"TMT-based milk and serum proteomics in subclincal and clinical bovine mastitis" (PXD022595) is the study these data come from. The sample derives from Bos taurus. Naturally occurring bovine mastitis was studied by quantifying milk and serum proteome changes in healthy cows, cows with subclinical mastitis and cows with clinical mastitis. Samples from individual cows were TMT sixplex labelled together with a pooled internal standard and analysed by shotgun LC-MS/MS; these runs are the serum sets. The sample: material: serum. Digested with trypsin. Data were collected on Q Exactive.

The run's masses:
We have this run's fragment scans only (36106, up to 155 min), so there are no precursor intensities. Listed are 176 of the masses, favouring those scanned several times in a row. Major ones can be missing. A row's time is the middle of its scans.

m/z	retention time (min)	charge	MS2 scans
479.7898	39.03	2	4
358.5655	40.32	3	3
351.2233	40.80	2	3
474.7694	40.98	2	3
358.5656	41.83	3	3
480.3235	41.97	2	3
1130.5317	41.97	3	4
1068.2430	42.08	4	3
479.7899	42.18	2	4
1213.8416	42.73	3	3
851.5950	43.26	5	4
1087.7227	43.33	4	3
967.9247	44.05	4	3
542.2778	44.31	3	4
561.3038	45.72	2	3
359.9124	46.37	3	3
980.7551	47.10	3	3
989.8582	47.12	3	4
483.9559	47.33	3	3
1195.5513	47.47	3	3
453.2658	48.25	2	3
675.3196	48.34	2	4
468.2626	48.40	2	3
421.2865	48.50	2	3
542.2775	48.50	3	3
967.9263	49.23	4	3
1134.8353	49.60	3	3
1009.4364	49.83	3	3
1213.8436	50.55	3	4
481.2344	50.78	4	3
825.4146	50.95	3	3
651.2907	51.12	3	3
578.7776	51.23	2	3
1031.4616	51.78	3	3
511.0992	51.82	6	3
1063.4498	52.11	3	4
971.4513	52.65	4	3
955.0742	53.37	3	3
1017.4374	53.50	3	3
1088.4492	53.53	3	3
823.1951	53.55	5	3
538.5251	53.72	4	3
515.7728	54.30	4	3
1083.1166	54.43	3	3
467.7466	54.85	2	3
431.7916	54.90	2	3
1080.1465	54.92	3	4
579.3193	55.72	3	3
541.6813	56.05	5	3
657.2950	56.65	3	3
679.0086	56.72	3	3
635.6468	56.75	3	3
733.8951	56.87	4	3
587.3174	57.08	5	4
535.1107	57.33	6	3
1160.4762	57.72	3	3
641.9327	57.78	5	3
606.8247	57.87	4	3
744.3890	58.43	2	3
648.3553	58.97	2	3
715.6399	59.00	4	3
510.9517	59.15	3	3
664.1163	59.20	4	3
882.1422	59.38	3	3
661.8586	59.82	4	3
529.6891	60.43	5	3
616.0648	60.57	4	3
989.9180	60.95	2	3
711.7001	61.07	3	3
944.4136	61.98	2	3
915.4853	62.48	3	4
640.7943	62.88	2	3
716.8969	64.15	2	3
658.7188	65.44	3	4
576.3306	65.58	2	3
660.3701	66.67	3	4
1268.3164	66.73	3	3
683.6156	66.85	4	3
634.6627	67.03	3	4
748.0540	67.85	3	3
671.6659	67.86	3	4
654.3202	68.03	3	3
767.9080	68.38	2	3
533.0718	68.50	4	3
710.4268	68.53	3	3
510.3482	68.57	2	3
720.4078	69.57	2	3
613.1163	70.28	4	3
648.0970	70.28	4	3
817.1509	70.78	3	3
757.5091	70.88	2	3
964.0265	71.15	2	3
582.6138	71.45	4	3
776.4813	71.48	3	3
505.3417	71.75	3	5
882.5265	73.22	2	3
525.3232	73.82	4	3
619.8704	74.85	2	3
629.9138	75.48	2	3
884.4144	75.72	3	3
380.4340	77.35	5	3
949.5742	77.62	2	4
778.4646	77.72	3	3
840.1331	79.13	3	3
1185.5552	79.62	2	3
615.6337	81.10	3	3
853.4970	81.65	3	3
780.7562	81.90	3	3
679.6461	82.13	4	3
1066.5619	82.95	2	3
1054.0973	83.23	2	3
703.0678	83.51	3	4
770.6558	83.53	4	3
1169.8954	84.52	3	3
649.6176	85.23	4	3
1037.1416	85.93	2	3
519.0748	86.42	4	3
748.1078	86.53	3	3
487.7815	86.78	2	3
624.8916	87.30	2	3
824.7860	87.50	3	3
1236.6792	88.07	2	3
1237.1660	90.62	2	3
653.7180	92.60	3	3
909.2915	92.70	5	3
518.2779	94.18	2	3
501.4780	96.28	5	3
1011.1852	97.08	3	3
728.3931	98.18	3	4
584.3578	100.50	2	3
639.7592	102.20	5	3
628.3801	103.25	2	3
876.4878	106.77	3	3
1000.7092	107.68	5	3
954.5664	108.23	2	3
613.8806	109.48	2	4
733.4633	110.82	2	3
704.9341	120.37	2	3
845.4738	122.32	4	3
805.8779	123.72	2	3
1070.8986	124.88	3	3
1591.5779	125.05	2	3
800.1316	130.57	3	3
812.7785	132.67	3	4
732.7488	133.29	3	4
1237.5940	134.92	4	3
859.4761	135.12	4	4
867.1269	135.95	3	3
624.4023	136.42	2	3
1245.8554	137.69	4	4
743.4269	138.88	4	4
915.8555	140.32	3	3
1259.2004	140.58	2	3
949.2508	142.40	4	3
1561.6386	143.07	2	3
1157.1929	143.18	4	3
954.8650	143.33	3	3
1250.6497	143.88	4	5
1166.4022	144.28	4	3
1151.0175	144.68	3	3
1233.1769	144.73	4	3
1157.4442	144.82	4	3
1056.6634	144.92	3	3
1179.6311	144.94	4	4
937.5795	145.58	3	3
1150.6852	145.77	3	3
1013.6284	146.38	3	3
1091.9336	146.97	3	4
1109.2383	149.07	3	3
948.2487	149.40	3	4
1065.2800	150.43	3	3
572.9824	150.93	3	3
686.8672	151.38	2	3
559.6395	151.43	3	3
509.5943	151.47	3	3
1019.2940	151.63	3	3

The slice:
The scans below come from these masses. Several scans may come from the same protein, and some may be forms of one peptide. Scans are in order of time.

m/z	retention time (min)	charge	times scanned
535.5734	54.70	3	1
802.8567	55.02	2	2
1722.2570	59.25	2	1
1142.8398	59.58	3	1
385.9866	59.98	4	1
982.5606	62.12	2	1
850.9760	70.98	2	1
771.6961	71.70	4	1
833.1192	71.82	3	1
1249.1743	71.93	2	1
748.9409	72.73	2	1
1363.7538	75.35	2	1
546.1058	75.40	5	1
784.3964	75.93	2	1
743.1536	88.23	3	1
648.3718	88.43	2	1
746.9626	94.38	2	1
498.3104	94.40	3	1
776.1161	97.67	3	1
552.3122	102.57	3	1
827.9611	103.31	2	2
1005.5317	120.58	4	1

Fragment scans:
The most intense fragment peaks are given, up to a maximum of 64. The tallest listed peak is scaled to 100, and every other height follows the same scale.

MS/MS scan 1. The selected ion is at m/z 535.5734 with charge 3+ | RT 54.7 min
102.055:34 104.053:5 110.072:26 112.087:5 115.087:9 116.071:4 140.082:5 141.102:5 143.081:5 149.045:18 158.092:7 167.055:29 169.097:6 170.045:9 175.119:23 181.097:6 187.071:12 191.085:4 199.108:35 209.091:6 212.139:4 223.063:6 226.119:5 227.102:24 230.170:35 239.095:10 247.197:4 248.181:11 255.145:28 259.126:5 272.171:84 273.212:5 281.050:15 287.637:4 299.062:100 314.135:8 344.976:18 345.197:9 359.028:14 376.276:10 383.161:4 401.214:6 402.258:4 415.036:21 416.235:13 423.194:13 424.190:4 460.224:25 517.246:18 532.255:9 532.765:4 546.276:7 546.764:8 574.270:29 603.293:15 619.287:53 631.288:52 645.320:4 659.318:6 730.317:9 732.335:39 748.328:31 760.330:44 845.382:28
Peak annotations: 175.119 [y1 +R], 272.171 [y2 +P], 401.214 [y3 +E], 532.255 [y4 +M], 619.287 [y5 +S], 748.328 [y6 +E], 845.382 [y7 +P], 423.194 [y7++], 345.197 [b1 +(tmt)-D], 460.224 [b2 +D], 517.246 [b3 +G], 574.270 [b4 +G], 631.288 [b5 +G], 760.330 [b6 +E], 158.092 [y1-NH3], 255.145 [y2-NH3], 730.317 [y6-H2O], 546.276 [a4], 603.293 [a5], 732.335 [a6], 187.071 [int. GE], 199.108 [int. EP-CO], 209.091 [int. EP-H2O], 227.102 [int. EP], 314.135 [int. PES], 102.055 [immonium E], 104.053 [immonium M], 112.087 [immonium R-NH3], 230.170 [cleaved tag]
Suggested sequence: (tmt)-DDGGGEPESMEPR, 0.99

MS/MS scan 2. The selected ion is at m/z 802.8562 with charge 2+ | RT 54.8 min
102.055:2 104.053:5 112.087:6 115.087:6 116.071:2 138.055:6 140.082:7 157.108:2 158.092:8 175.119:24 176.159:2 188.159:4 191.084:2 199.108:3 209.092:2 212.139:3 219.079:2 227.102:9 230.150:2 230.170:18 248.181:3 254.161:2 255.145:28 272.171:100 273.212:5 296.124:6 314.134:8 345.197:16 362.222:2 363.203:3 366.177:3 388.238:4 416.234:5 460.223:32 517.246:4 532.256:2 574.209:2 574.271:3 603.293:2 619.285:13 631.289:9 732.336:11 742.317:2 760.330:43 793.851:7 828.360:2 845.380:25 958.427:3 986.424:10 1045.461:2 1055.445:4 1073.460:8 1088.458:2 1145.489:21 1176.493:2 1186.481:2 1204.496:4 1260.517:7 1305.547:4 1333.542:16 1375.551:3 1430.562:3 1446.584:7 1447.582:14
Same neutral mass as scan 1, at another charge and at about the same time. Shared peaks include that scan's b4, b5, b6, y1, y2, y4, y5 and y7.
Peak annotations: 175.119 [y1 +R], 272.171 [y2 +P], 532.256 [y4 +ME], 619.285 [y5 +S], 845.380 [y7 +PE], 1088.458 [y10 +GGE], 1145.489 [y11 +G], 1260.517 [y12 +D], 345.197 [b1 +(tmt)-D], 460.223 [b2 +D], 517.246 [b3 +G], 574.271 [b4 +G], 631.289 [b5 +G], 760.330 [b6 +E], 986.424 [b8 +PE], 1073.460 [b9 +S], 1204.496 [b10 +M], 1333.542 [b11 +E], 157.108 [y1-H2O], 158.092 [y1-NH3], 254.161 [y2-H2O], 255.145 [y2-NH3], 828.360 [y7-NH3], 742.317 [b6-H2O], 1055.445 [b9-H2O], 1186.481 [b10-H2O], 603.293 [a5], 732.336 [a6], 958.427 [a8], 1045.461 [a9], 1305.547 [a11], 793.851 [precursor-H2O++], 191.084 [int. SM-CO], 199.108 [int. EP-CO], 209.092 [int. EP-H2O], 219.079 [int. SM], 227.102 [int. EP], 296.124 [int. PES-H2O], 314.134 [int. PES], 102.055 [immonium E], 104.053 [immonium M], 112.087 [immonium R-NH3], 230.170 [cleaved tag]
Suggested sequence: (tmt)-DDGGGEPESMEPR, 0.99

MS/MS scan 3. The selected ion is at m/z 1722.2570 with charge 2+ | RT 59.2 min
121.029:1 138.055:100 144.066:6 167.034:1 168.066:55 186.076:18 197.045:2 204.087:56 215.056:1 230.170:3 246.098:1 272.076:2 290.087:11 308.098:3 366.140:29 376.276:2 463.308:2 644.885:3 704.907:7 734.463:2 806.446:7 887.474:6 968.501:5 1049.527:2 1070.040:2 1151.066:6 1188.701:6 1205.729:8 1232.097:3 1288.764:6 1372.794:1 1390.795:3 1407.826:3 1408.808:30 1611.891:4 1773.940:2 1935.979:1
Peak annotations: 376.276 [y1 +K(tmt)], 463.308 [y2 +S], 734.463 [y5 +GTL], 138.055 [oxonium HexNAc fragment], 144.066 [oxonium HexNAc fragment], 168.066 [oxonium HexNAc-2H2O], 186.076 [oxonium HexNAc-H2O], 204.087 [oxonium HexNAc], 290.087 [oxonium NeuGc-H2O], 308.098 [oxonium NeuGc], 366.140 [oxonium HexHexNAc], 704.907 [Y1++], 806.446 [Y2++], 887.474 [Y3++], 968.501 [Y4++], 1049.527 [Y5++], 1205.729 [Y0], 1408.808 [Y1], 1611.891 [Y2], 1773.940 [Y3], 1935.979 [Y4], 230.170 [cleaved tag]
Suggested sequence: (tmt)-QN(HexNAc4Hex5NeuGc2)GTLSK(tmt) via the M+1 peak, 0.90

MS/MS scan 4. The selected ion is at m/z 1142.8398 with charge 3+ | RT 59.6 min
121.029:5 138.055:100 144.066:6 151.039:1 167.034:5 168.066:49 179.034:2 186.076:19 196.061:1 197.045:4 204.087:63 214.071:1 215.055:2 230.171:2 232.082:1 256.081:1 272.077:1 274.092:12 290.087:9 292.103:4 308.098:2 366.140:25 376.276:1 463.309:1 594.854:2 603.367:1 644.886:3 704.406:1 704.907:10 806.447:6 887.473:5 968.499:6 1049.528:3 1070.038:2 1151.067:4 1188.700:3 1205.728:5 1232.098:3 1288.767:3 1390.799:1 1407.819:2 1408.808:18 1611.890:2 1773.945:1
Peak annotations: 376.276 [y1 +K(tmt)], 463.309 [y2 +S], 138.055 [oxonium HexNAc fragment], 144.066 [oxonium HexNAc fragment], 168.066 [oxonium HexNAc-2H2O], 186.076 [oxonium HexNAc-H2O], 204.087 [oxonium HexNAc], 274.092 [oxonium NeuAc-H2O], 290.087 [oxonium NeuGc-H2O], 292.103 [oxonium NeuAc], 308.098 [oxonium NeuGc], 366.140 [oxonium HexHexNAc], 603.367 [Y0++], 704.907 [Y1++], 806.447 [Y2++], 887.473 [Y3++], 968.499 [Y4++], 1049.528 [Y5++], 1205.728 [Y0], 1408.808 [Y1], 1611.890 [Y2], 1773.945 [Y3], 230.171 [cleaved tag]
Suggested sequence: (tmt)-QN(HexNAc4Hex5NeuAc1NeuGc1)GTLSK(tmt), 0.90

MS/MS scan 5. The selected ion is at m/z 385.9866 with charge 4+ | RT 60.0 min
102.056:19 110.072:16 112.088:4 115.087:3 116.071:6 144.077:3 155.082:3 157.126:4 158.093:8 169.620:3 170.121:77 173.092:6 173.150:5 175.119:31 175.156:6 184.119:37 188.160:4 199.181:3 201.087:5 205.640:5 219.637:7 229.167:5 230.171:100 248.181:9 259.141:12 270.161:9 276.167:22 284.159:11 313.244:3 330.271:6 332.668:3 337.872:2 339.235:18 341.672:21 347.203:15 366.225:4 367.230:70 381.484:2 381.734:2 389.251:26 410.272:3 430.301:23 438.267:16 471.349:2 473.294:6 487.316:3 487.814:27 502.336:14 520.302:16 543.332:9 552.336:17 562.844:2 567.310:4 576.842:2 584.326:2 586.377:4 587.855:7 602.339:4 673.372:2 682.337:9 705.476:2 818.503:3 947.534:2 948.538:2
Peak annotations: 175.119 [y1 +R], 276.167 [y2 +T], 389.251 [y3 +I], 502.336 [y4 +L], 430.301 [y5++ +K(tmt)], 487.814 [y6++ +D], 552.336 [y7++ +E], 587.855 [y8++ +A], 367.230 [b1 +(tmt)-H], 184.119 [b1++], 438.267 [b2 +A], 219.637 [b2++], 567.310 [b3 +E], 284.159 [b3++], 682.337 [b4 +D], 341.672 [b4++], 520.302 [b5++ +K(tmt)], 347.203 [b5+++], 576.842 [b6++ +L], 158.093 [y1-NH3], 259.141 [y2-NH3], 543.332 [y7-H2O++], 332.668 [b4-H2O++], 339.235 [a1], 410.272 [a2], 381.484 [precursor-H2O++++], 381.734 [precursor-NH3++++], 173.092 [int. AE-CO], 201.087 [int. AE], 471.349 [int. K(tmt)L], 473.294 [int. DK(tmt)], 584.326 [int. EDK(tmt)-H2O], 586.377 [int. DK(tmt)L], 602.339 [int. EDK(tmt)], 673.372 [int. AEDK(tmt)], 102.056 [immonium E], 110.072 [immonium H], 112.088 [immonium R-NH3], 230.171 [cleaved tag]
Suggested sequence: (tmt)-HAEDK(tmt)LITR, 0.99

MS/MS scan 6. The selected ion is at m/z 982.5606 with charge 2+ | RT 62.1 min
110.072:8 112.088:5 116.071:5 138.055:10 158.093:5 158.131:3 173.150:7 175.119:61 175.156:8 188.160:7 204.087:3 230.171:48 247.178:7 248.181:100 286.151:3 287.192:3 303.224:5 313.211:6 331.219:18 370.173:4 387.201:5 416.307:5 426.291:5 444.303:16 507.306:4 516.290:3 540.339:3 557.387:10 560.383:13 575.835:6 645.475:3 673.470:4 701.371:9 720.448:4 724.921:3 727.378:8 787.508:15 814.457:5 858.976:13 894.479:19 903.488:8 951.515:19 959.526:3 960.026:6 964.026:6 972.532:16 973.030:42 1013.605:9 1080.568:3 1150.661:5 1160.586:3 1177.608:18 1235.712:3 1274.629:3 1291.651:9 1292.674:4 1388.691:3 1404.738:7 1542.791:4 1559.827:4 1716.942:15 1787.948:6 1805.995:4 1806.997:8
Peak annotations: 175.119 [y1 +R], 387.201 [y3 +PD], 727.378 [y7], 1404.738 [y13], 331.219 [b1 +(tmt)-T], 444.303 [b2 +I], 557.387 [b3 +I], 720.448 [b4 +Y], 158.093 [y1-NH3], 370.173 [y3-NH3], 1080.568 [y10-NH3], 426.291 [b2-H2O], 303.224 [a1], 416.307 [a2], 972.532 [precursor-NH3++], 112.088 [immonium R-NH3], 230.171 [cleaved tag], 973.030 [precursor-NH3++ isotope]
Suggested sequence: (tmt)-TIIYGSTIRPSGVPDR via the M+3 peak, 0.85

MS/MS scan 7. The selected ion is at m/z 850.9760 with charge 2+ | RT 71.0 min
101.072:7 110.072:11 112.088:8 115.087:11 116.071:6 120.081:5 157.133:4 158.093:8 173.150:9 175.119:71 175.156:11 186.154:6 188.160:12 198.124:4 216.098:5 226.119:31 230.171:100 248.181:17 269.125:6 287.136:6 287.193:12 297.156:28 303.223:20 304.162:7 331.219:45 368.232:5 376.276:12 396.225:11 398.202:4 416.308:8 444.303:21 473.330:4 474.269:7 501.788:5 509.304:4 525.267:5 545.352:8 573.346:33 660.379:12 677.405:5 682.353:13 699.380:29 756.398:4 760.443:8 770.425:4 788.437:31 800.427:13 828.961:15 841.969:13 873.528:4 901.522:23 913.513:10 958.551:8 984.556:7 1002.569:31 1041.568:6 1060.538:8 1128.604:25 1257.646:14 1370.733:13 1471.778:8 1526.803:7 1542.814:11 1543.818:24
Peak annotations: 175.119 [y1 +R], 304.162 [y2 +E], 474.269 [y4 +AV], 699.380 [y6 +PQ], 800.427 [y7 +T], 913.513 [y8 +L], 1041.568 [y9 +Q], 1128.604 [y10 +S], 1257.646 [y11 +E], 1370.733 [y12 +L], 331.219 [b1 +(tmt)-T], 444.303 [b2 +L], 573.346 [b3 +E], 660.379 [b4 +S], 788.437 [b5 +Q], 901.522 [b6 +L], 1002.569 [b7 +T], 158.093 [y1-NH3], 287.136 [y2-NH3], 682.353 [y6-NH3], 770.425 [b5-H2O], 984.556 [b7-H2O], 303.223 [a1], 416.308 [a2], 545.352 [a3], 760.443 [a5], 873.528 [a6], 841.969 [precursor-H2O++], 198.124 [int. PQ-CO], 216.098 [int. SQ], 226.119 [int. PQ], 297.156 [int. PQA], 396.225 [int. PQAV], 398.202 [int. TPQA], 525.267 [int. PQAVE], 101.072 [immonium Q], 112.088 [immonium R-NH3], 230.171 [cleaved tag]
Suggested sequence: (tmt)-TLESQLTPQAVER, 0.99

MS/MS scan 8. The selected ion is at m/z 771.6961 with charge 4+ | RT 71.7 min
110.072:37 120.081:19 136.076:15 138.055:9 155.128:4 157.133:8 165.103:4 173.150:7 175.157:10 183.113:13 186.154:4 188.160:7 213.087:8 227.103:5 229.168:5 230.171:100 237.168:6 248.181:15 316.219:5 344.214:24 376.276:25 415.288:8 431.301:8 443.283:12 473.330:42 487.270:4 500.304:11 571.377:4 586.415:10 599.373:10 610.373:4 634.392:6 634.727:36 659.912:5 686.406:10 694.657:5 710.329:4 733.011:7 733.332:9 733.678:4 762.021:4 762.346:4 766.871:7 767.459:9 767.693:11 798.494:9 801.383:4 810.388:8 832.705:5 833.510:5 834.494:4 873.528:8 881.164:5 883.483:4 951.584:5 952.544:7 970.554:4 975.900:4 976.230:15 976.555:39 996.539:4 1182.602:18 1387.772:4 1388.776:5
Peak annotations: 376.276 [y1 +K(tmt)], 431.301 [y3++ +QK(tmt)], 610.373 [y6++ +TQE], 659.912 [y7++ +V], 951.584 [y10++ +K(tmt)PE], 634.727 [y10+++], 881.164 [y17+++], 344.214 [b1 +(tmt)-N], 443.283 [b2 +V], 500.304 [b3 +G], 599.373 [b4 +V], 686.406 [b5 +S], 996.539 [b7 +FY], 1182.602 [b9 +AD], 883.483 [b12++ +K(tmt)PE], 316.219 [a1], 415.288 [a2], 571.377 [a4], 120.081 [immonium F], 136.076 [immonium Y], 230.171 [cleaved tag]
Suggested sequence: (tmt)-NVGVSFYADK(tmt)PEVTQEQK(tmt)K(tmt), 0.99

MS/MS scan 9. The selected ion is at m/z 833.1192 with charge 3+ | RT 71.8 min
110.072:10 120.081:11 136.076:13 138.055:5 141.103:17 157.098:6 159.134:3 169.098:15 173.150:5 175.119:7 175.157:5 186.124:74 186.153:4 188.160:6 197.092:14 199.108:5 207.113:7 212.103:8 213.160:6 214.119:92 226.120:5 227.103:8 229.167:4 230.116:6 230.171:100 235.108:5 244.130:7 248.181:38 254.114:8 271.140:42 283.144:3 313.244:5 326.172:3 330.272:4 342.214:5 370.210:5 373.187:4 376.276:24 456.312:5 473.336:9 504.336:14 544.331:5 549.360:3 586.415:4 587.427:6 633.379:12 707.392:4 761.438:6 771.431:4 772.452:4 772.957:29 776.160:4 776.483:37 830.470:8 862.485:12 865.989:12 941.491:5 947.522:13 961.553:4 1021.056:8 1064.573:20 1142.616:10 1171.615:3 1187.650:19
Peak annotations: 376.276 [y1 +K(tmt)], 504.336 [y2 +Q], 633.379 [y3 +E], 761.438 [y4 +Q], 862.485 [y5 +T], 961.553 [y6 +V], 1187.650 [y8 +PE], 772.957 [y9++ +K(tmt)], 830.470 [y10++ +D], 865.989 [y11++ +A], 947.522 [y12++ +Y], 1021.056 [y13++ +F], 1064.573 [y14++ +S], 1142.616 [y16++ +GV], 214.119 [b2 +NV], 271.140 [b3 +G], 370.210 [b4 +V], 197.092 [b2-NH3], 254.114 [b3-NH3], 186.124 [a2], 342.214 [a4], 157.098 [int. VG], 199.108 [int. PE-CO], 207.113 [int. SF-CO], 212.103 [int. TQ-H2O], 226.120 [int. GVS-H2O], 227.103 [int. PE], 230.116 [int. TQ], 235.108 [int. SF], 244.130 [int. GVS], 326.172 [int. PEV], 544.331 [int. ADK(tmt)], 707.392 [int. YADK(tmt)], 120.081 [immonium F], 136.076 [immonium Y], 230.171 [cleaved tag]
Suggested sequence: NVGVSFYADK(tmt)PEVTQEQK(tmt), 0.99

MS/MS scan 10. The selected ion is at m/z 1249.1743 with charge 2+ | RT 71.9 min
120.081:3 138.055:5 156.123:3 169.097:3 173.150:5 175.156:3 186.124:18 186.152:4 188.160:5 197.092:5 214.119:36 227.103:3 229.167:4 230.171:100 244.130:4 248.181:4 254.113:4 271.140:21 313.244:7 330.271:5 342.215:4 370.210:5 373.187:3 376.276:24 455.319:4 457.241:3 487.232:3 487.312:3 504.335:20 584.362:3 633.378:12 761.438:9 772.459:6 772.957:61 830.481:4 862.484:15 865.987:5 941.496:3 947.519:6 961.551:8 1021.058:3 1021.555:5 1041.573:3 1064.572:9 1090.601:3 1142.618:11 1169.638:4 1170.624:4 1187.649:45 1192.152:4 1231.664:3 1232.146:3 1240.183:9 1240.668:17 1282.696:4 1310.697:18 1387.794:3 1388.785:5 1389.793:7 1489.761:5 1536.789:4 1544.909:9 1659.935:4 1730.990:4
The same neutral mass as scan 9, in a different charge state and at about the same time. Recurring here: scan 9's y6, y8, y9++, y11++, y12++, y13++, y14++ and y16++.
Peak annotations: 376.276 [y1 +K(tmt)], 504.335 [y2 +Q], 633.378 [y3 +E], 761.438 [y4 +Q], 862.484 [y5 +T], 961.551 [y6 +V], 1090.601 [y7 +E], 1187.649 [y8 +P], 1544.909 [y9 +K(tmt)], 772.957 [y9++], 1659.935 [y10 +D], 865.987 [y11++ +A], 947.519 [y12++ +Y], 1021.058 [y13++ +F], 1064.572 [y14++ +S], 1142.618 [y16++ +GV], 1192.152 [y17++ +V], 214.119 [b2 +NV], 271.140 [b3 +G], 370.210 [b4 +V], 457.241 [b5 +S], 1310.697 [b10], 1536.789 [b12 +PE], 487.312 [y2-NH3], 1169.638 [y8-H2O], 1170.624 [y8-NH3], 197.092 [b2-NH3], 254.113 [b3-NH3], 186.124 [a2], 342.215 [a4], 1282.696 [a10], 1240.668 [precursor-NH3++], 227.103 [int. PE], 244.130 [int. GVS], 455.319 [int. K(tmt)P], 584.362 [int. K(tmt)PE], 120.081 [immonium F], 230.171 [cleaved tag], 1021.555 [y13++ isotope]
Suggested sequence: NVGVSFYADK(tmt)PEVTQEQK(tmt), 0.99

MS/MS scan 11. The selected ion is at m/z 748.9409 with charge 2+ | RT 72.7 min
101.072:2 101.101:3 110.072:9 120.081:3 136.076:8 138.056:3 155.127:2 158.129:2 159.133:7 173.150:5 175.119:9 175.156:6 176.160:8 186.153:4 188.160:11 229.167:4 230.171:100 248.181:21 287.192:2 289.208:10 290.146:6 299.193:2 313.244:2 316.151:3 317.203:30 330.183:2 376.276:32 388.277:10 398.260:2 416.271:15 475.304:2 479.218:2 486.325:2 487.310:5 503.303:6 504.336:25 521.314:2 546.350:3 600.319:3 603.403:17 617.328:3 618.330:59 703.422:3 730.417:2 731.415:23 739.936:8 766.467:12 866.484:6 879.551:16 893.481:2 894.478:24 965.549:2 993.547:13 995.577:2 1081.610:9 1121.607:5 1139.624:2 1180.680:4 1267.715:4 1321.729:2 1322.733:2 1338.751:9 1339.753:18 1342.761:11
Peak annotations: 376.276 [y1 +K(tmt)], 504.336 [y2 +Q], 603.403 [y3 +V], 766.467 [y4 +Y], 879.551 [y5 +L], 1081.610 [y7 +SD], 1180.680 [y8 +V], 317.203 [b1 +(tmt)-S], 416.271 [b2 +V], 503.303 [b3 +S], 618.330 [b4 +D], 731.415 [b5 +L], 894.478 [b6 +Y], 993.547 [b7 +V], 1121.607 [b8 +Q], 486.325 [y2-H2O], 487.310 [y2-NH3], 398.260 [b2-H2O], 600.319 [b4-H2O], 289.208 [a1], 388.277 [a2], 475.304 [a3], 703.422 [a5], 866.484 [a6], 965.549 [a7], 739.936 [precursor-H2O++], 316.151 [int. SDL], 479.218 [int. SDLY], 101.072 [immonium Q], 136.076 [immonium Y], 230.171 [cleaved tag]
Suggested sequence: (tmt)-SVSDLYVQK(tmt), 0.99

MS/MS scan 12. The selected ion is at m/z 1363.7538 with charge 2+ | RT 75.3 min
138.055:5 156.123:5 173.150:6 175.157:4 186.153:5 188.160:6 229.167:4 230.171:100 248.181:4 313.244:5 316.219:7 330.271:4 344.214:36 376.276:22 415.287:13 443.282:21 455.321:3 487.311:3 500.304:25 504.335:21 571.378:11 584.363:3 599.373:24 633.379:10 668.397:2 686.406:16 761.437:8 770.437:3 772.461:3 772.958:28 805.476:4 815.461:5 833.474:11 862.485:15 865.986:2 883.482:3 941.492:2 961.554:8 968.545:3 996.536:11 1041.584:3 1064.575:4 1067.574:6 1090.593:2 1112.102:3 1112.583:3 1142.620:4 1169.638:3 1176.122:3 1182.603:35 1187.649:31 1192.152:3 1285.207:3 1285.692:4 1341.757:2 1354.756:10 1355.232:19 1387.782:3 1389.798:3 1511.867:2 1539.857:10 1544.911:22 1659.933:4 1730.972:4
Against scan 9, the neutral mass is about 229.16 Da heavier. Shared peaks include that scan's y4, y5, y6, y8, y9++, y11++, y14++ and y16++. Shifted by that mass: scan 9's b2 to 443.282, b3 to 500.304, b4 to 599.373.
Peak annotations: 376.276 [y1 +K(tmt)], 504.335 [y2 +Q], 633.379 [y3 +E], 761.437 [y4 +Q], 862.485 [y5 +T], 961.554 [y6 +V], 1090.593 [y7 +E], 1187.649 [y8 +P], 1544.911 [y9 +K(tmt)], 772.958 [y9++], 1659.933 [y10 +D], 1730.972 [y11 +A], 865.986 [y11++], 1064.575 [y14++ +SFY], 1142.620 [y16++ +GV], 1192.152 [y17++ +V], 344.214 [b1 +(tmt)-N], 443.282 [b2 +V], 500.304 [b3 +G], 599.373 [b4 +V], 686.406 [b5 +S], 833.474 [b6 +F], 996.536 [b7 +Y], 1067.574 [b8 +A], 1182.603 [b9 +D], 1539.857 [b10 +K(tmt)], 770.437 [b10++], 883.482 [b12++ +PE], 1176.122 [b17++], 487.311 [y2-NH3], 1169.638 [y8-H2O], 668.397 [b5-H2O], 815.461 [b6-H2O], 316.219 [a1], 415.287 [a2], 571.378 [a4], 805.476 [a6], 968.545 [a7], 1511.867 [a10], 1354.756 [precursor-H2O++], 1355.232 [precursor-NH3++], 455.321 [int. K(tmt)P], 584.363 [int. K(tmt)PE], 230.171 [cleaved tag]
Suggested sequence: (tmt)-NVGVSFYADK(tmt)PEVTQEQK(tmt), 0.99

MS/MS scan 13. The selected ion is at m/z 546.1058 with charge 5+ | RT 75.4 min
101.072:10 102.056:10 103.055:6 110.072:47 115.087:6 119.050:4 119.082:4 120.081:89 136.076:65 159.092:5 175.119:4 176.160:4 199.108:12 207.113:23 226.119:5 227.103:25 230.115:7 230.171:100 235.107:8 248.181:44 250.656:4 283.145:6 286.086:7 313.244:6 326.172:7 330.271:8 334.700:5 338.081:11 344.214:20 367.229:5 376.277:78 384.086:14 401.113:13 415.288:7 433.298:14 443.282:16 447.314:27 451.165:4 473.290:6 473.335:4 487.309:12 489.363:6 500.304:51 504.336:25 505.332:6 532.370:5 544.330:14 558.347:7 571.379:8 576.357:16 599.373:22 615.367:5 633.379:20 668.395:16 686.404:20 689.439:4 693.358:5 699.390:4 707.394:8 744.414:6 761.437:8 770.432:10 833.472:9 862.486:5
Same neutral mass as scan 12, at another charge and at about the same time. Shared peaks include that scan's b5, b6, b10++, y1, y2, y3, y4 and y5.
Peak annotations: 376.277 [y1 +K(tmt)], 504.336 [y2 +Q], 633.379 [y3 +E], 761.437 [y4 +Q], 862.486 [y5 +T], 344.214 [b1 +(tmt)-N], 443.282 [b2 +V], 500.304 [b3 +G], 599.373 [b4 +V], 686.404 [b5 +S], 833.472 [b6 +F], 770.432 [b10++], 487.309 [y2-NH3], 615.367 [y3-H2O], 744.414 [y4-NH3], 668.395 [b5-H2O], 415.288 [a2], 571.379 [a4], 199.108 [int. PE-CO], 207.113 [int. SF-CO], 227.103 [int. PE], 230.115 [int. TQ], 235.107 [int. SF], 326.172 [int. PEV], 473.290 [int. DK(tmt)], 544.330 [int. ADK(tmt)], 699.390 [int. DK(tmt)PE], 707.394 [int. YADK(tmt)], 101.072 [immonium Q], 102.056 [immonium E], 120.081 [immonium F], 136.076 [immonium Y], 230.171 [cleaved tag]
Suggested sequence: (tmt)-NVGVSFYADK(tmt)PEVTQEQK(tmt), 0.99

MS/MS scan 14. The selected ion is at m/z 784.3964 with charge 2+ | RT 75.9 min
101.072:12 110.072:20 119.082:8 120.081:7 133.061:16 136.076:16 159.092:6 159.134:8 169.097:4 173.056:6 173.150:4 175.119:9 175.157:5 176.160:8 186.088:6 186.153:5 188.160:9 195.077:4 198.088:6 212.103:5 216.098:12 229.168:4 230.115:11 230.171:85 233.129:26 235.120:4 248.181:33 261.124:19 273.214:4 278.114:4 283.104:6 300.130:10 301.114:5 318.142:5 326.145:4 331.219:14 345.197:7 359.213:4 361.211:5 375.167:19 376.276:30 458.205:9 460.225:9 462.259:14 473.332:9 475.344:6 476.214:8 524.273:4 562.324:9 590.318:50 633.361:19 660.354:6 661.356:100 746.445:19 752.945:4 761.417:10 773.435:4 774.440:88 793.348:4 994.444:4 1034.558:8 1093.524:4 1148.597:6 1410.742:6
Peak annotations: -
Suggested sequence: no peptide assigned

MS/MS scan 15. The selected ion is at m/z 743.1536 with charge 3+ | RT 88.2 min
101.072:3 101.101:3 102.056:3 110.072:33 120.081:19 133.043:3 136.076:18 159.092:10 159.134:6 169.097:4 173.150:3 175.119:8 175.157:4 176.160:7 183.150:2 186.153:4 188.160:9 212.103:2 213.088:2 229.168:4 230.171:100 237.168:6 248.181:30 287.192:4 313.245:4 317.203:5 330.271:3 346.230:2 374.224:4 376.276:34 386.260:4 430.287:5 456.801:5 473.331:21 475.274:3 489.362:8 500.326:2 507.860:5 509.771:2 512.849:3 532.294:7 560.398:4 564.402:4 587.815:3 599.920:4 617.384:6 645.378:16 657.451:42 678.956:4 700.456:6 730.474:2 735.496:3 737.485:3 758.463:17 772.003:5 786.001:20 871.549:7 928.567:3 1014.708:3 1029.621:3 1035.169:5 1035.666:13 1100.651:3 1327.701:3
Peak annotations: 376.276 [y1 +K(tmt)], 489.362 [y2 +L], 560.398 [y3 +A], 657.451 [y4 +P], 1014.708 [y5 +K(tmt)], 507.860 [y5++], 564.402 [y6++ +L], 599.920 [y7++ +A], 678.956 [y9++ +GT], 735.496 [y10++ +I], 287.192 [b1 +(tmt)-G], 374.224 [b2 +S], 475.274 [b3 +T], 532.294 [b4 +G], 645.378 [b5 +L], 758.463 [b6 +I], 871.549 [b7 +I], 928.567 [b8 +G], 1029.621 [b9 +T], 1100.651 [b10 +A], 786.001 [b12++ +LK(tmt)], 346.230 [a2], 617.384 [a5], 230.171 [cleaved tag]
Suggested sequence: (tmt)-GSTGLIIGTALK(tmt)PALK(tmt), 0.99

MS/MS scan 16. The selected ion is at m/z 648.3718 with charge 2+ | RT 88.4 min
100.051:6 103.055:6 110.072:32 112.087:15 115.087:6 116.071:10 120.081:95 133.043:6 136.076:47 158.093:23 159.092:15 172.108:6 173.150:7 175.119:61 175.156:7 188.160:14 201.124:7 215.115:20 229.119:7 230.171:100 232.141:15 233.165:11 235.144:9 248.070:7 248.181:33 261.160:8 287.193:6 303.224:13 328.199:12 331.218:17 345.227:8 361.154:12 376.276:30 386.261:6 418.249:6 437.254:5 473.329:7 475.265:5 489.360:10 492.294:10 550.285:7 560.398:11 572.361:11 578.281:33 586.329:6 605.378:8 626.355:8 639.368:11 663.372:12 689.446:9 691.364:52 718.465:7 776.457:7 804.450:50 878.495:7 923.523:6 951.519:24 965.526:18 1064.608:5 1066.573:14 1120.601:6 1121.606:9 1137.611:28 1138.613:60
Peak annotations: 175.119 [y1 +R], 232.141 [y2 +G], 345.227 [y3 +L], 492.294 [y4 +F], 605.378 [y5 +L], 718.465 [y6 +L], 878.495 [y7 +C(cam)], 965.526 [y8 +S], 331.218 [b1 +(tmt)-T], 418.249 [b2 +S], 578.281 [b3 +C(cam)], 691.364 [b4 +L], 804.450 [b5 +L], 951.519 [b6 +F], 1064.608 [b7 +L], 158.093 [y1-NH3], 215.115 [y2-NH3], 328.199 [y3-NH3], 475.265 [y4-NH3], 303.224 [a1], 550.285 [a3], 663.372 [a4], 776.457 [a5], 923.523 [a6], 639.368 [precursor-H2O++], 233.165 [int. LF-CO], 248.070 [int. SC(cam)], 261.160 [int. LF], 361.154 [int. SC(cam)L], 112.087 [immonium R-NH3], 120.081 [immonium F], 133.043 [immonium C(cam)], 230.171 [cleaved tag]
Suggested sequence: (tmt)-TSC(cam)LLFLGR, 0.99

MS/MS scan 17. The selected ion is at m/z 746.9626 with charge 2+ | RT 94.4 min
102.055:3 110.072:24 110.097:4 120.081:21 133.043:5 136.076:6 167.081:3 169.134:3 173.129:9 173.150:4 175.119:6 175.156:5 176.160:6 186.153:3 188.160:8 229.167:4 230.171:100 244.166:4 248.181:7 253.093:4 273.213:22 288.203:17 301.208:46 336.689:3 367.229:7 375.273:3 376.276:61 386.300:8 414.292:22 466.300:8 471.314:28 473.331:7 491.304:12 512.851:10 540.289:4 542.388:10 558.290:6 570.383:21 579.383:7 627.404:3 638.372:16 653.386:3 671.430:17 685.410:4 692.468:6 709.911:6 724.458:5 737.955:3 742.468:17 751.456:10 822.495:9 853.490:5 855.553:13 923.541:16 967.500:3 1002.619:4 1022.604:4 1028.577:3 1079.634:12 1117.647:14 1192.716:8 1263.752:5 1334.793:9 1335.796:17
Peak annotations: 376.276 [y1 +K(tmt)], 491.304 [y2 +D], 638.372 [y3 +F], 751.456 [y4 +L], 822.495 [y5 +A], 923.541 [y6 +T], 1022.604 [y7 +V], 1079.634 [y8 +G], 1192.716 [y9 +L], 301.208 [b1 +(tmt)-A], 414.292 [b2 +L], 471.314 [b3 +G], 570.383 [b4 +V], 671.430 [b5 +T], 742.468 [b6 +A], 855.553 [b7 +L], 1002.619 [b8 +F], 1117.647 [b9 +D], 724.458 [b6-H2O], 273.213 [a1], 386.300 [a2], 542.388 [a4], 737.955 [precursor-H2O++], 120.081 [immonium F], 230.171 [cleaved tag]
Suggested sequence: (tmt)-ALGVTALFDK(tmt), 0.99
Likely also present: (tmt)-HVIIIMTDGLHNMGGDPVTVIHDIR/4 at m/z 746.40, with 175.119 [y1], 288.203 [y2], 466.300 [b2], 540.289 [y4], 579.383 [b3], 692.468 [b4], 853.490 [y7]

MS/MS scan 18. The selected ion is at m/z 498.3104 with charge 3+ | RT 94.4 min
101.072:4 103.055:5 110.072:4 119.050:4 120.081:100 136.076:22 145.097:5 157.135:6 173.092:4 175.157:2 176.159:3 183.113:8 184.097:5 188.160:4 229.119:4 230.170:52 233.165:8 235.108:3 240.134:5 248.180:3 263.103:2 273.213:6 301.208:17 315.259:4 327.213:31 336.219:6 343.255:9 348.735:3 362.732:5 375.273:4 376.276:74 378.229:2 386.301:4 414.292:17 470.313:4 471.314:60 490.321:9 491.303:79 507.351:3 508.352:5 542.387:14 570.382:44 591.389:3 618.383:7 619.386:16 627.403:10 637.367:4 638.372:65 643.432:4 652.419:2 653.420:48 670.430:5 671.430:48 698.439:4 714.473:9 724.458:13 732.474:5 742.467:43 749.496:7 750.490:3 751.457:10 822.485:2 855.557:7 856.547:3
The same neutral mass as scan 17, at another charge and at about the same time. Shared peaks include that scan's b4, b5, b6, b7, y1, y2, y3 and y4.
Peak annotations: 376.276 [y1 +K(tmt)], 491.303 [y2 +D], 638.372 [y3 +F], 751.457 [y4 +L], 301.208 [b1 +(tmt)-A], 414.292 [b2 +L], 471.314 [b3 +G], 570.382 [b4 +V], 671.430 [b5 +T], 742.467 [b6 +A], 855.557 [b7 +L], 653.420 [b5-H2O], 724.458 [b6-H2O], 273.213 [a1], 386.301 [a2], 542.387 [a4], 643.432 [a5], 714.473 [a6], 145.097 [int. TA-CO], 173.092 [int. TA], 235.108 [int. FD-CO], 263.103 [int. FD], 120.081 [immonium F], 230.170 [cleaved tag]
Suggested sequence: (tmt)-ALGVTALFDK(tmt), 0.99

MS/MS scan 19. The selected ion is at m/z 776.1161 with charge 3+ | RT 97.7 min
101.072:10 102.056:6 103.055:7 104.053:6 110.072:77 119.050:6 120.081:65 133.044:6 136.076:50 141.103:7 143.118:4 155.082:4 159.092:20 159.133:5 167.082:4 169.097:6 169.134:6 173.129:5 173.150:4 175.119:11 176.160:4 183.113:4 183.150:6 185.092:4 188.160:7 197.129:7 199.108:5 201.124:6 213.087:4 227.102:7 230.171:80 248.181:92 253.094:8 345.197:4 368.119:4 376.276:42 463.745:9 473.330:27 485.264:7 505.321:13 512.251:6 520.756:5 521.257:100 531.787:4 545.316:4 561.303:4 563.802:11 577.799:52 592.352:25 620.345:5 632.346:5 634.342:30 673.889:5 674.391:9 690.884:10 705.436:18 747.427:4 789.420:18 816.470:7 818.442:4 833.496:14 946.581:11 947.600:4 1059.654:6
Peak annotations: 376.276 [y1 +K(tmt)], 505.321 [y2 +E], 592.352 [y3 +S], 705.436 [y4 +L], 833.496 [y5 +Q], 946.581 [y6 +L], 1059.654 [y7 +L], 674.391 [b4], 789.420 [b5 +D], 463.745 [b6++ +H], 521.257 [b7++ +D], 577.799 [b8++ +L], 634.342 [b9++ +L], 690.884 [b10++ +L], 747.427 [b11++ +L], 816.470 [y5-NH3], 512.251 [b7-H2O++], 173.129 [int. LS-CO], 183.113 [int. LS-H2O], 201.124 [int. LS], 253.094 [int. DH], 368.119 [int. DHD], 101.072 [immonium Q], 102.056 [immonium E], 110.072 [immonium H], 230.171 [cleaved tag]
Suggested sequence: (tmt)-TETIDHDLLLLQLSEK(tmt), 0.99

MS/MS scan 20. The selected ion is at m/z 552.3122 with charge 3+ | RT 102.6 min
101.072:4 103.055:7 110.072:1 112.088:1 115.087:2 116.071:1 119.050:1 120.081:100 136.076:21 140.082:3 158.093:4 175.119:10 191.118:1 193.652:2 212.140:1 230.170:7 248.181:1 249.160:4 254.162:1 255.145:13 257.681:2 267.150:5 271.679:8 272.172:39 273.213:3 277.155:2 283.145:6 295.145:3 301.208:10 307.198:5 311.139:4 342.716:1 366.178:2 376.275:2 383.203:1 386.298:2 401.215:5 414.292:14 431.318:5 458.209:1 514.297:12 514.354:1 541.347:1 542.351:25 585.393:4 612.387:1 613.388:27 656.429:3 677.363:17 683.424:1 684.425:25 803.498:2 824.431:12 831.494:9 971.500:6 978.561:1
Peak annotations: 175.119 [y1 +R], 272.172 [y2 +P], 401.215 [y3 +E], 514.297 [y4 +L], 677.363 [y5 +Y], 824.431 [y6 +F], 971.500 [y7 +F], 301.208 [b1 +(tmt)-A], 414.292 [b2 +I], 542.351 [b3 +Q], 613.388 [b4 +A], 684.425 [b5 +A], 831.494 [b6 +F], 978.561 [b7 +F], 158.093 [y1-NH3], 254.162 [y2-H2O], 255.145 [y2-NH3], 383.203 [y3-H2O], 273.213 [a1], 386.298 [a2], 514.354 [a3], 585.393 [a4], 656.429 [a5], 803.498 [a6], 249.160 [int. YL-CO], 267.150 [int. FF-CO], 277.155 [int. YL], 283.145 [int. FY-CO], 295.145 [int. FF], 311.139 [int. FY], 458.209 [int. FFY], 101.072 [immonium Q], 112.088 [immonium R-NH3], 120.081 [immonium F], 136.076 [immonium Y], 230.170 [cleaved tag]
Suggested sequence: (tmt)-AIQAAFFYLEPR, 0.99

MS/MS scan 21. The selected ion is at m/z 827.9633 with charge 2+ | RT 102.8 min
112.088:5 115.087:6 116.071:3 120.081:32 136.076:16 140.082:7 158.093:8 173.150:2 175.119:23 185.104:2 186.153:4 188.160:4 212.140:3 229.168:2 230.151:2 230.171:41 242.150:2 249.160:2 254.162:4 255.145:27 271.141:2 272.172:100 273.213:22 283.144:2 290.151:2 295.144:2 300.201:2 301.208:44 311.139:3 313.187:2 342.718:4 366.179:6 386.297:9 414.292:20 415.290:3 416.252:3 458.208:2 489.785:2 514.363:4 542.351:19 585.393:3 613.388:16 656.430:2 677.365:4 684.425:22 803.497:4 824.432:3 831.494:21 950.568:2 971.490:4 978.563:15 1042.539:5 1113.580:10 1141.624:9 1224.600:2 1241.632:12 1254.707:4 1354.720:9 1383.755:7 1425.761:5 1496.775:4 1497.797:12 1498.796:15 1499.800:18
The same neutral mass as scan 20, in a different charge state and at about the same time. Shared peaks include that scan's b4, b5, b6, b7, y1, y2, y5 and y6.
Peak annotations: 175.119 [y1 +R], 272.172 [y2 +P], 677.365 [y5 +YLE], 824.432 [y6 +F], 1042.539 [y8 +AF], 1113.580 [y9 +A], 1241.632 [y10 +Q], 1354.720 [y11 +I], 301.208 [b1 +(tmt)-A], 414.292 [b2 +I], 542.351 [b3 +Q], 613.388 [b4 +A], 684.425 [b5 +A], 831.494 [b6 +F], 978.563 [b7 +F], 1141.624 [b8 +Y], 1254.707 [b9 +L], 1383.755 [b10 +E], 158.093 [y1-NH3], 254.162 [y2-H2O], 255.145 [y2-NH3], 1224.600 [y10-NH3], 273.213 [a1], 386.297 [a2], 585.393 [a4], 656.430 [a5], 803.497 [a6], 950.568 [a7], 242.150 [int. IQ], 271.141 [int. QAA], 283.144 [int. FY-CO], 290.151 [int. AAF], 295.144 [int. FF], 311.139 [int. FY], 313.187 [int. IQA], 458.208 [int. FFY], 112.088 [immonium R-NH3], 120.081 [immonium F], 136.076 [immonium Y], 230.171 [cleaved tag]
Suggested sequence: (tmt)-AIQAAFFYLEPR, 0.99

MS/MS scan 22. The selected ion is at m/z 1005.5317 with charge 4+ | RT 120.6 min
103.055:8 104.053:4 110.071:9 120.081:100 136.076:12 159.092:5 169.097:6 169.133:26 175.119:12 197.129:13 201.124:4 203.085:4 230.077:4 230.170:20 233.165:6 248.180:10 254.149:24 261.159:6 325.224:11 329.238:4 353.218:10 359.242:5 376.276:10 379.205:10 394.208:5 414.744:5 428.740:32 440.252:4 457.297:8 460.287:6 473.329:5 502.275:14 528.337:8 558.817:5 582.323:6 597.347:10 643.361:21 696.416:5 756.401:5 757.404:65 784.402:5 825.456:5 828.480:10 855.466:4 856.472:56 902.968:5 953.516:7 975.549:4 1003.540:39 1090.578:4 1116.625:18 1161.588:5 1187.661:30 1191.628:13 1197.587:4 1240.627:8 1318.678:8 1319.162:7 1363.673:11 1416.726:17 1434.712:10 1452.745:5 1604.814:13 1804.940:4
Peak annotations: 175.119 [y1 +R], 359.242 [y3 +AL], 460.287 [y4 +T], 597.347 [y5 +H], 696.416 [y6 +V], 825.456 [y7 +E], 953.516 [y8 +Q], 1090.578 [y9 +H], 1191.628 [y10 +T], 1363.673 [y12 +GD], 1434.712 [y13 +A], 1604.814 [y15 +GL], 1804.940 [y17 +SL], 902.968 [y17++], 1161.588 [y22++], 1240.627 [y24++ +SA], 1318.678 [y26++ +GV], 1416.726 [y28++ +PV], 329.238 [b1 +(tmt)-V], 457.297 [b3 +GA], 528.337 [b4 +A], 643.361 [b5 +D], 757.404 [b6 +N], 856.472 [b7 +V], 1003.540 [b8 +F], 1116.625 [b9 +L], 1187.661 [b10 +A], 828.480 [a7], 975.549 [a8], 169.097 [int. AP], 169.133 [int. PV-CO], 197.129 [int. PV], 201.124 [int. LS], 203.085 [int. AM], 230.077 [int. DN], 233.165 [int. FL-CO], 254.149 [int. PVG], 261.159 [int. FL], 353.218 [int. PVGV], 440.252 [int. PVGVS], 104.053 [immonium M], 110.071 [immonium H], 120.081 [immonium F], 230.170 [cleaved tag]
Suggested sequence: (tmt)-VGAADNVFLAPVGVSAAMAMLSLGLAGDTHQEVHTALR, 0.99

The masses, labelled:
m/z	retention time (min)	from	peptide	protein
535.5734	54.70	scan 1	(tmt)-DDGGGEPESMEPR	SERPIND1
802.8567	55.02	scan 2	(tmt)-DDGGGEPESMEPR	SERPIND1
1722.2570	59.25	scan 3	(tmt)-QN(HexNAc4Hex5NeuGc2)GTLSK(tmt) via the M+1 peak	ORM1
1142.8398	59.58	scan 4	(tmt)-QN(HexNAc4Hex5NeuAc1NeuGc1)GTLSK(tmt)	ORM1
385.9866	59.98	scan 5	(tmt)-HAEDK(tmt)LITR	ORM1
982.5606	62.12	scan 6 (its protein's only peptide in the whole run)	(tmt)-TIIYGSTIRPSGVPDR via the M+3 peak	Ig lamda chain variable region (A0A6B9SBP8) (rests on one peptide)
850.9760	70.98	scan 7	(tmt)-TLESQLTPQAVER	SERPIND1
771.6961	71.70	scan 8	(tmt)-NVGVSFYADK(tmt)PEVTQEQK(tmt)K(tmt)	ORM1
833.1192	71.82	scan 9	NVGVSFYADK(tmt)PEVTQEQK(tmt)	ORM1
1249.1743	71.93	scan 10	NVGVSFYADK(tmt)PEVTQEQK(tmt)	ORM1
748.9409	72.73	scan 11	(tmt)-SVSDLYVQK(tmt)	SERPIND1
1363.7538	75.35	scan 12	(tmt)-NVGVSFYADK(tmt)PEVTQEQK(tmt)	ORM1
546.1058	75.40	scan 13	(tmt)-NVGVSFYADK(tmt)PEVTQEQK(tmt)	ORM1
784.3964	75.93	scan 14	unknown	-
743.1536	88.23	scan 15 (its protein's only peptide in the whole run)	(tmt)-GSTGLIIGTALK(tmt)PALK(tmt)	APOF (rests on one peptide)
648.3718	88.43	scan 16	(tmt)-TSC(cam)LLFLGR	SERPIND1
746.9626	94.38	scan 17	(tmt)-ALGVTALFDK(tmt)	SERPIND1
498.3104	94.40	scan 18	(tmt)-ALGVTALFDK(tmt)	SERPIND1
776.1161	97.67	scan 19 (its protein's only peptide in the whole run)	(tmt)-TETIDHDLLLLQLSEK(tmt)	CFD (rests on one peptide)
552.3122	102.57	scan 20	(tmt)-AIQAAFFYLEPR	ORM1
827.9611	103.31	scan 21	(tmt)-AIQAAFFYLEPR	ORM1
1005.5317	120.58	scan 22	(tmt)-VGAADNVFLAPVGVSAAMAMLSLGLAGDTHQEVHTALR	SERPIND1

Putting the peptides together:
- Scans 1, 2, 7, 11, 16, 17, 18 and 22: 6 peptides of Serpin family D member 1 (SERPIND1, F6R4P6). These scans cover residues 98-110, 212-249, 287-295, 435-447, 478-487 and 551-559 of its 566 residues.
- Scans 3, 4, 5, 8, 9, 10, 12, 13, 20 and 21: 5 peptides of Alpha-1-acid glycoprotein (ORM1, Q3SZR3). These scans cover residues 62-82, 103-109 and 140-158 of its 202 residues.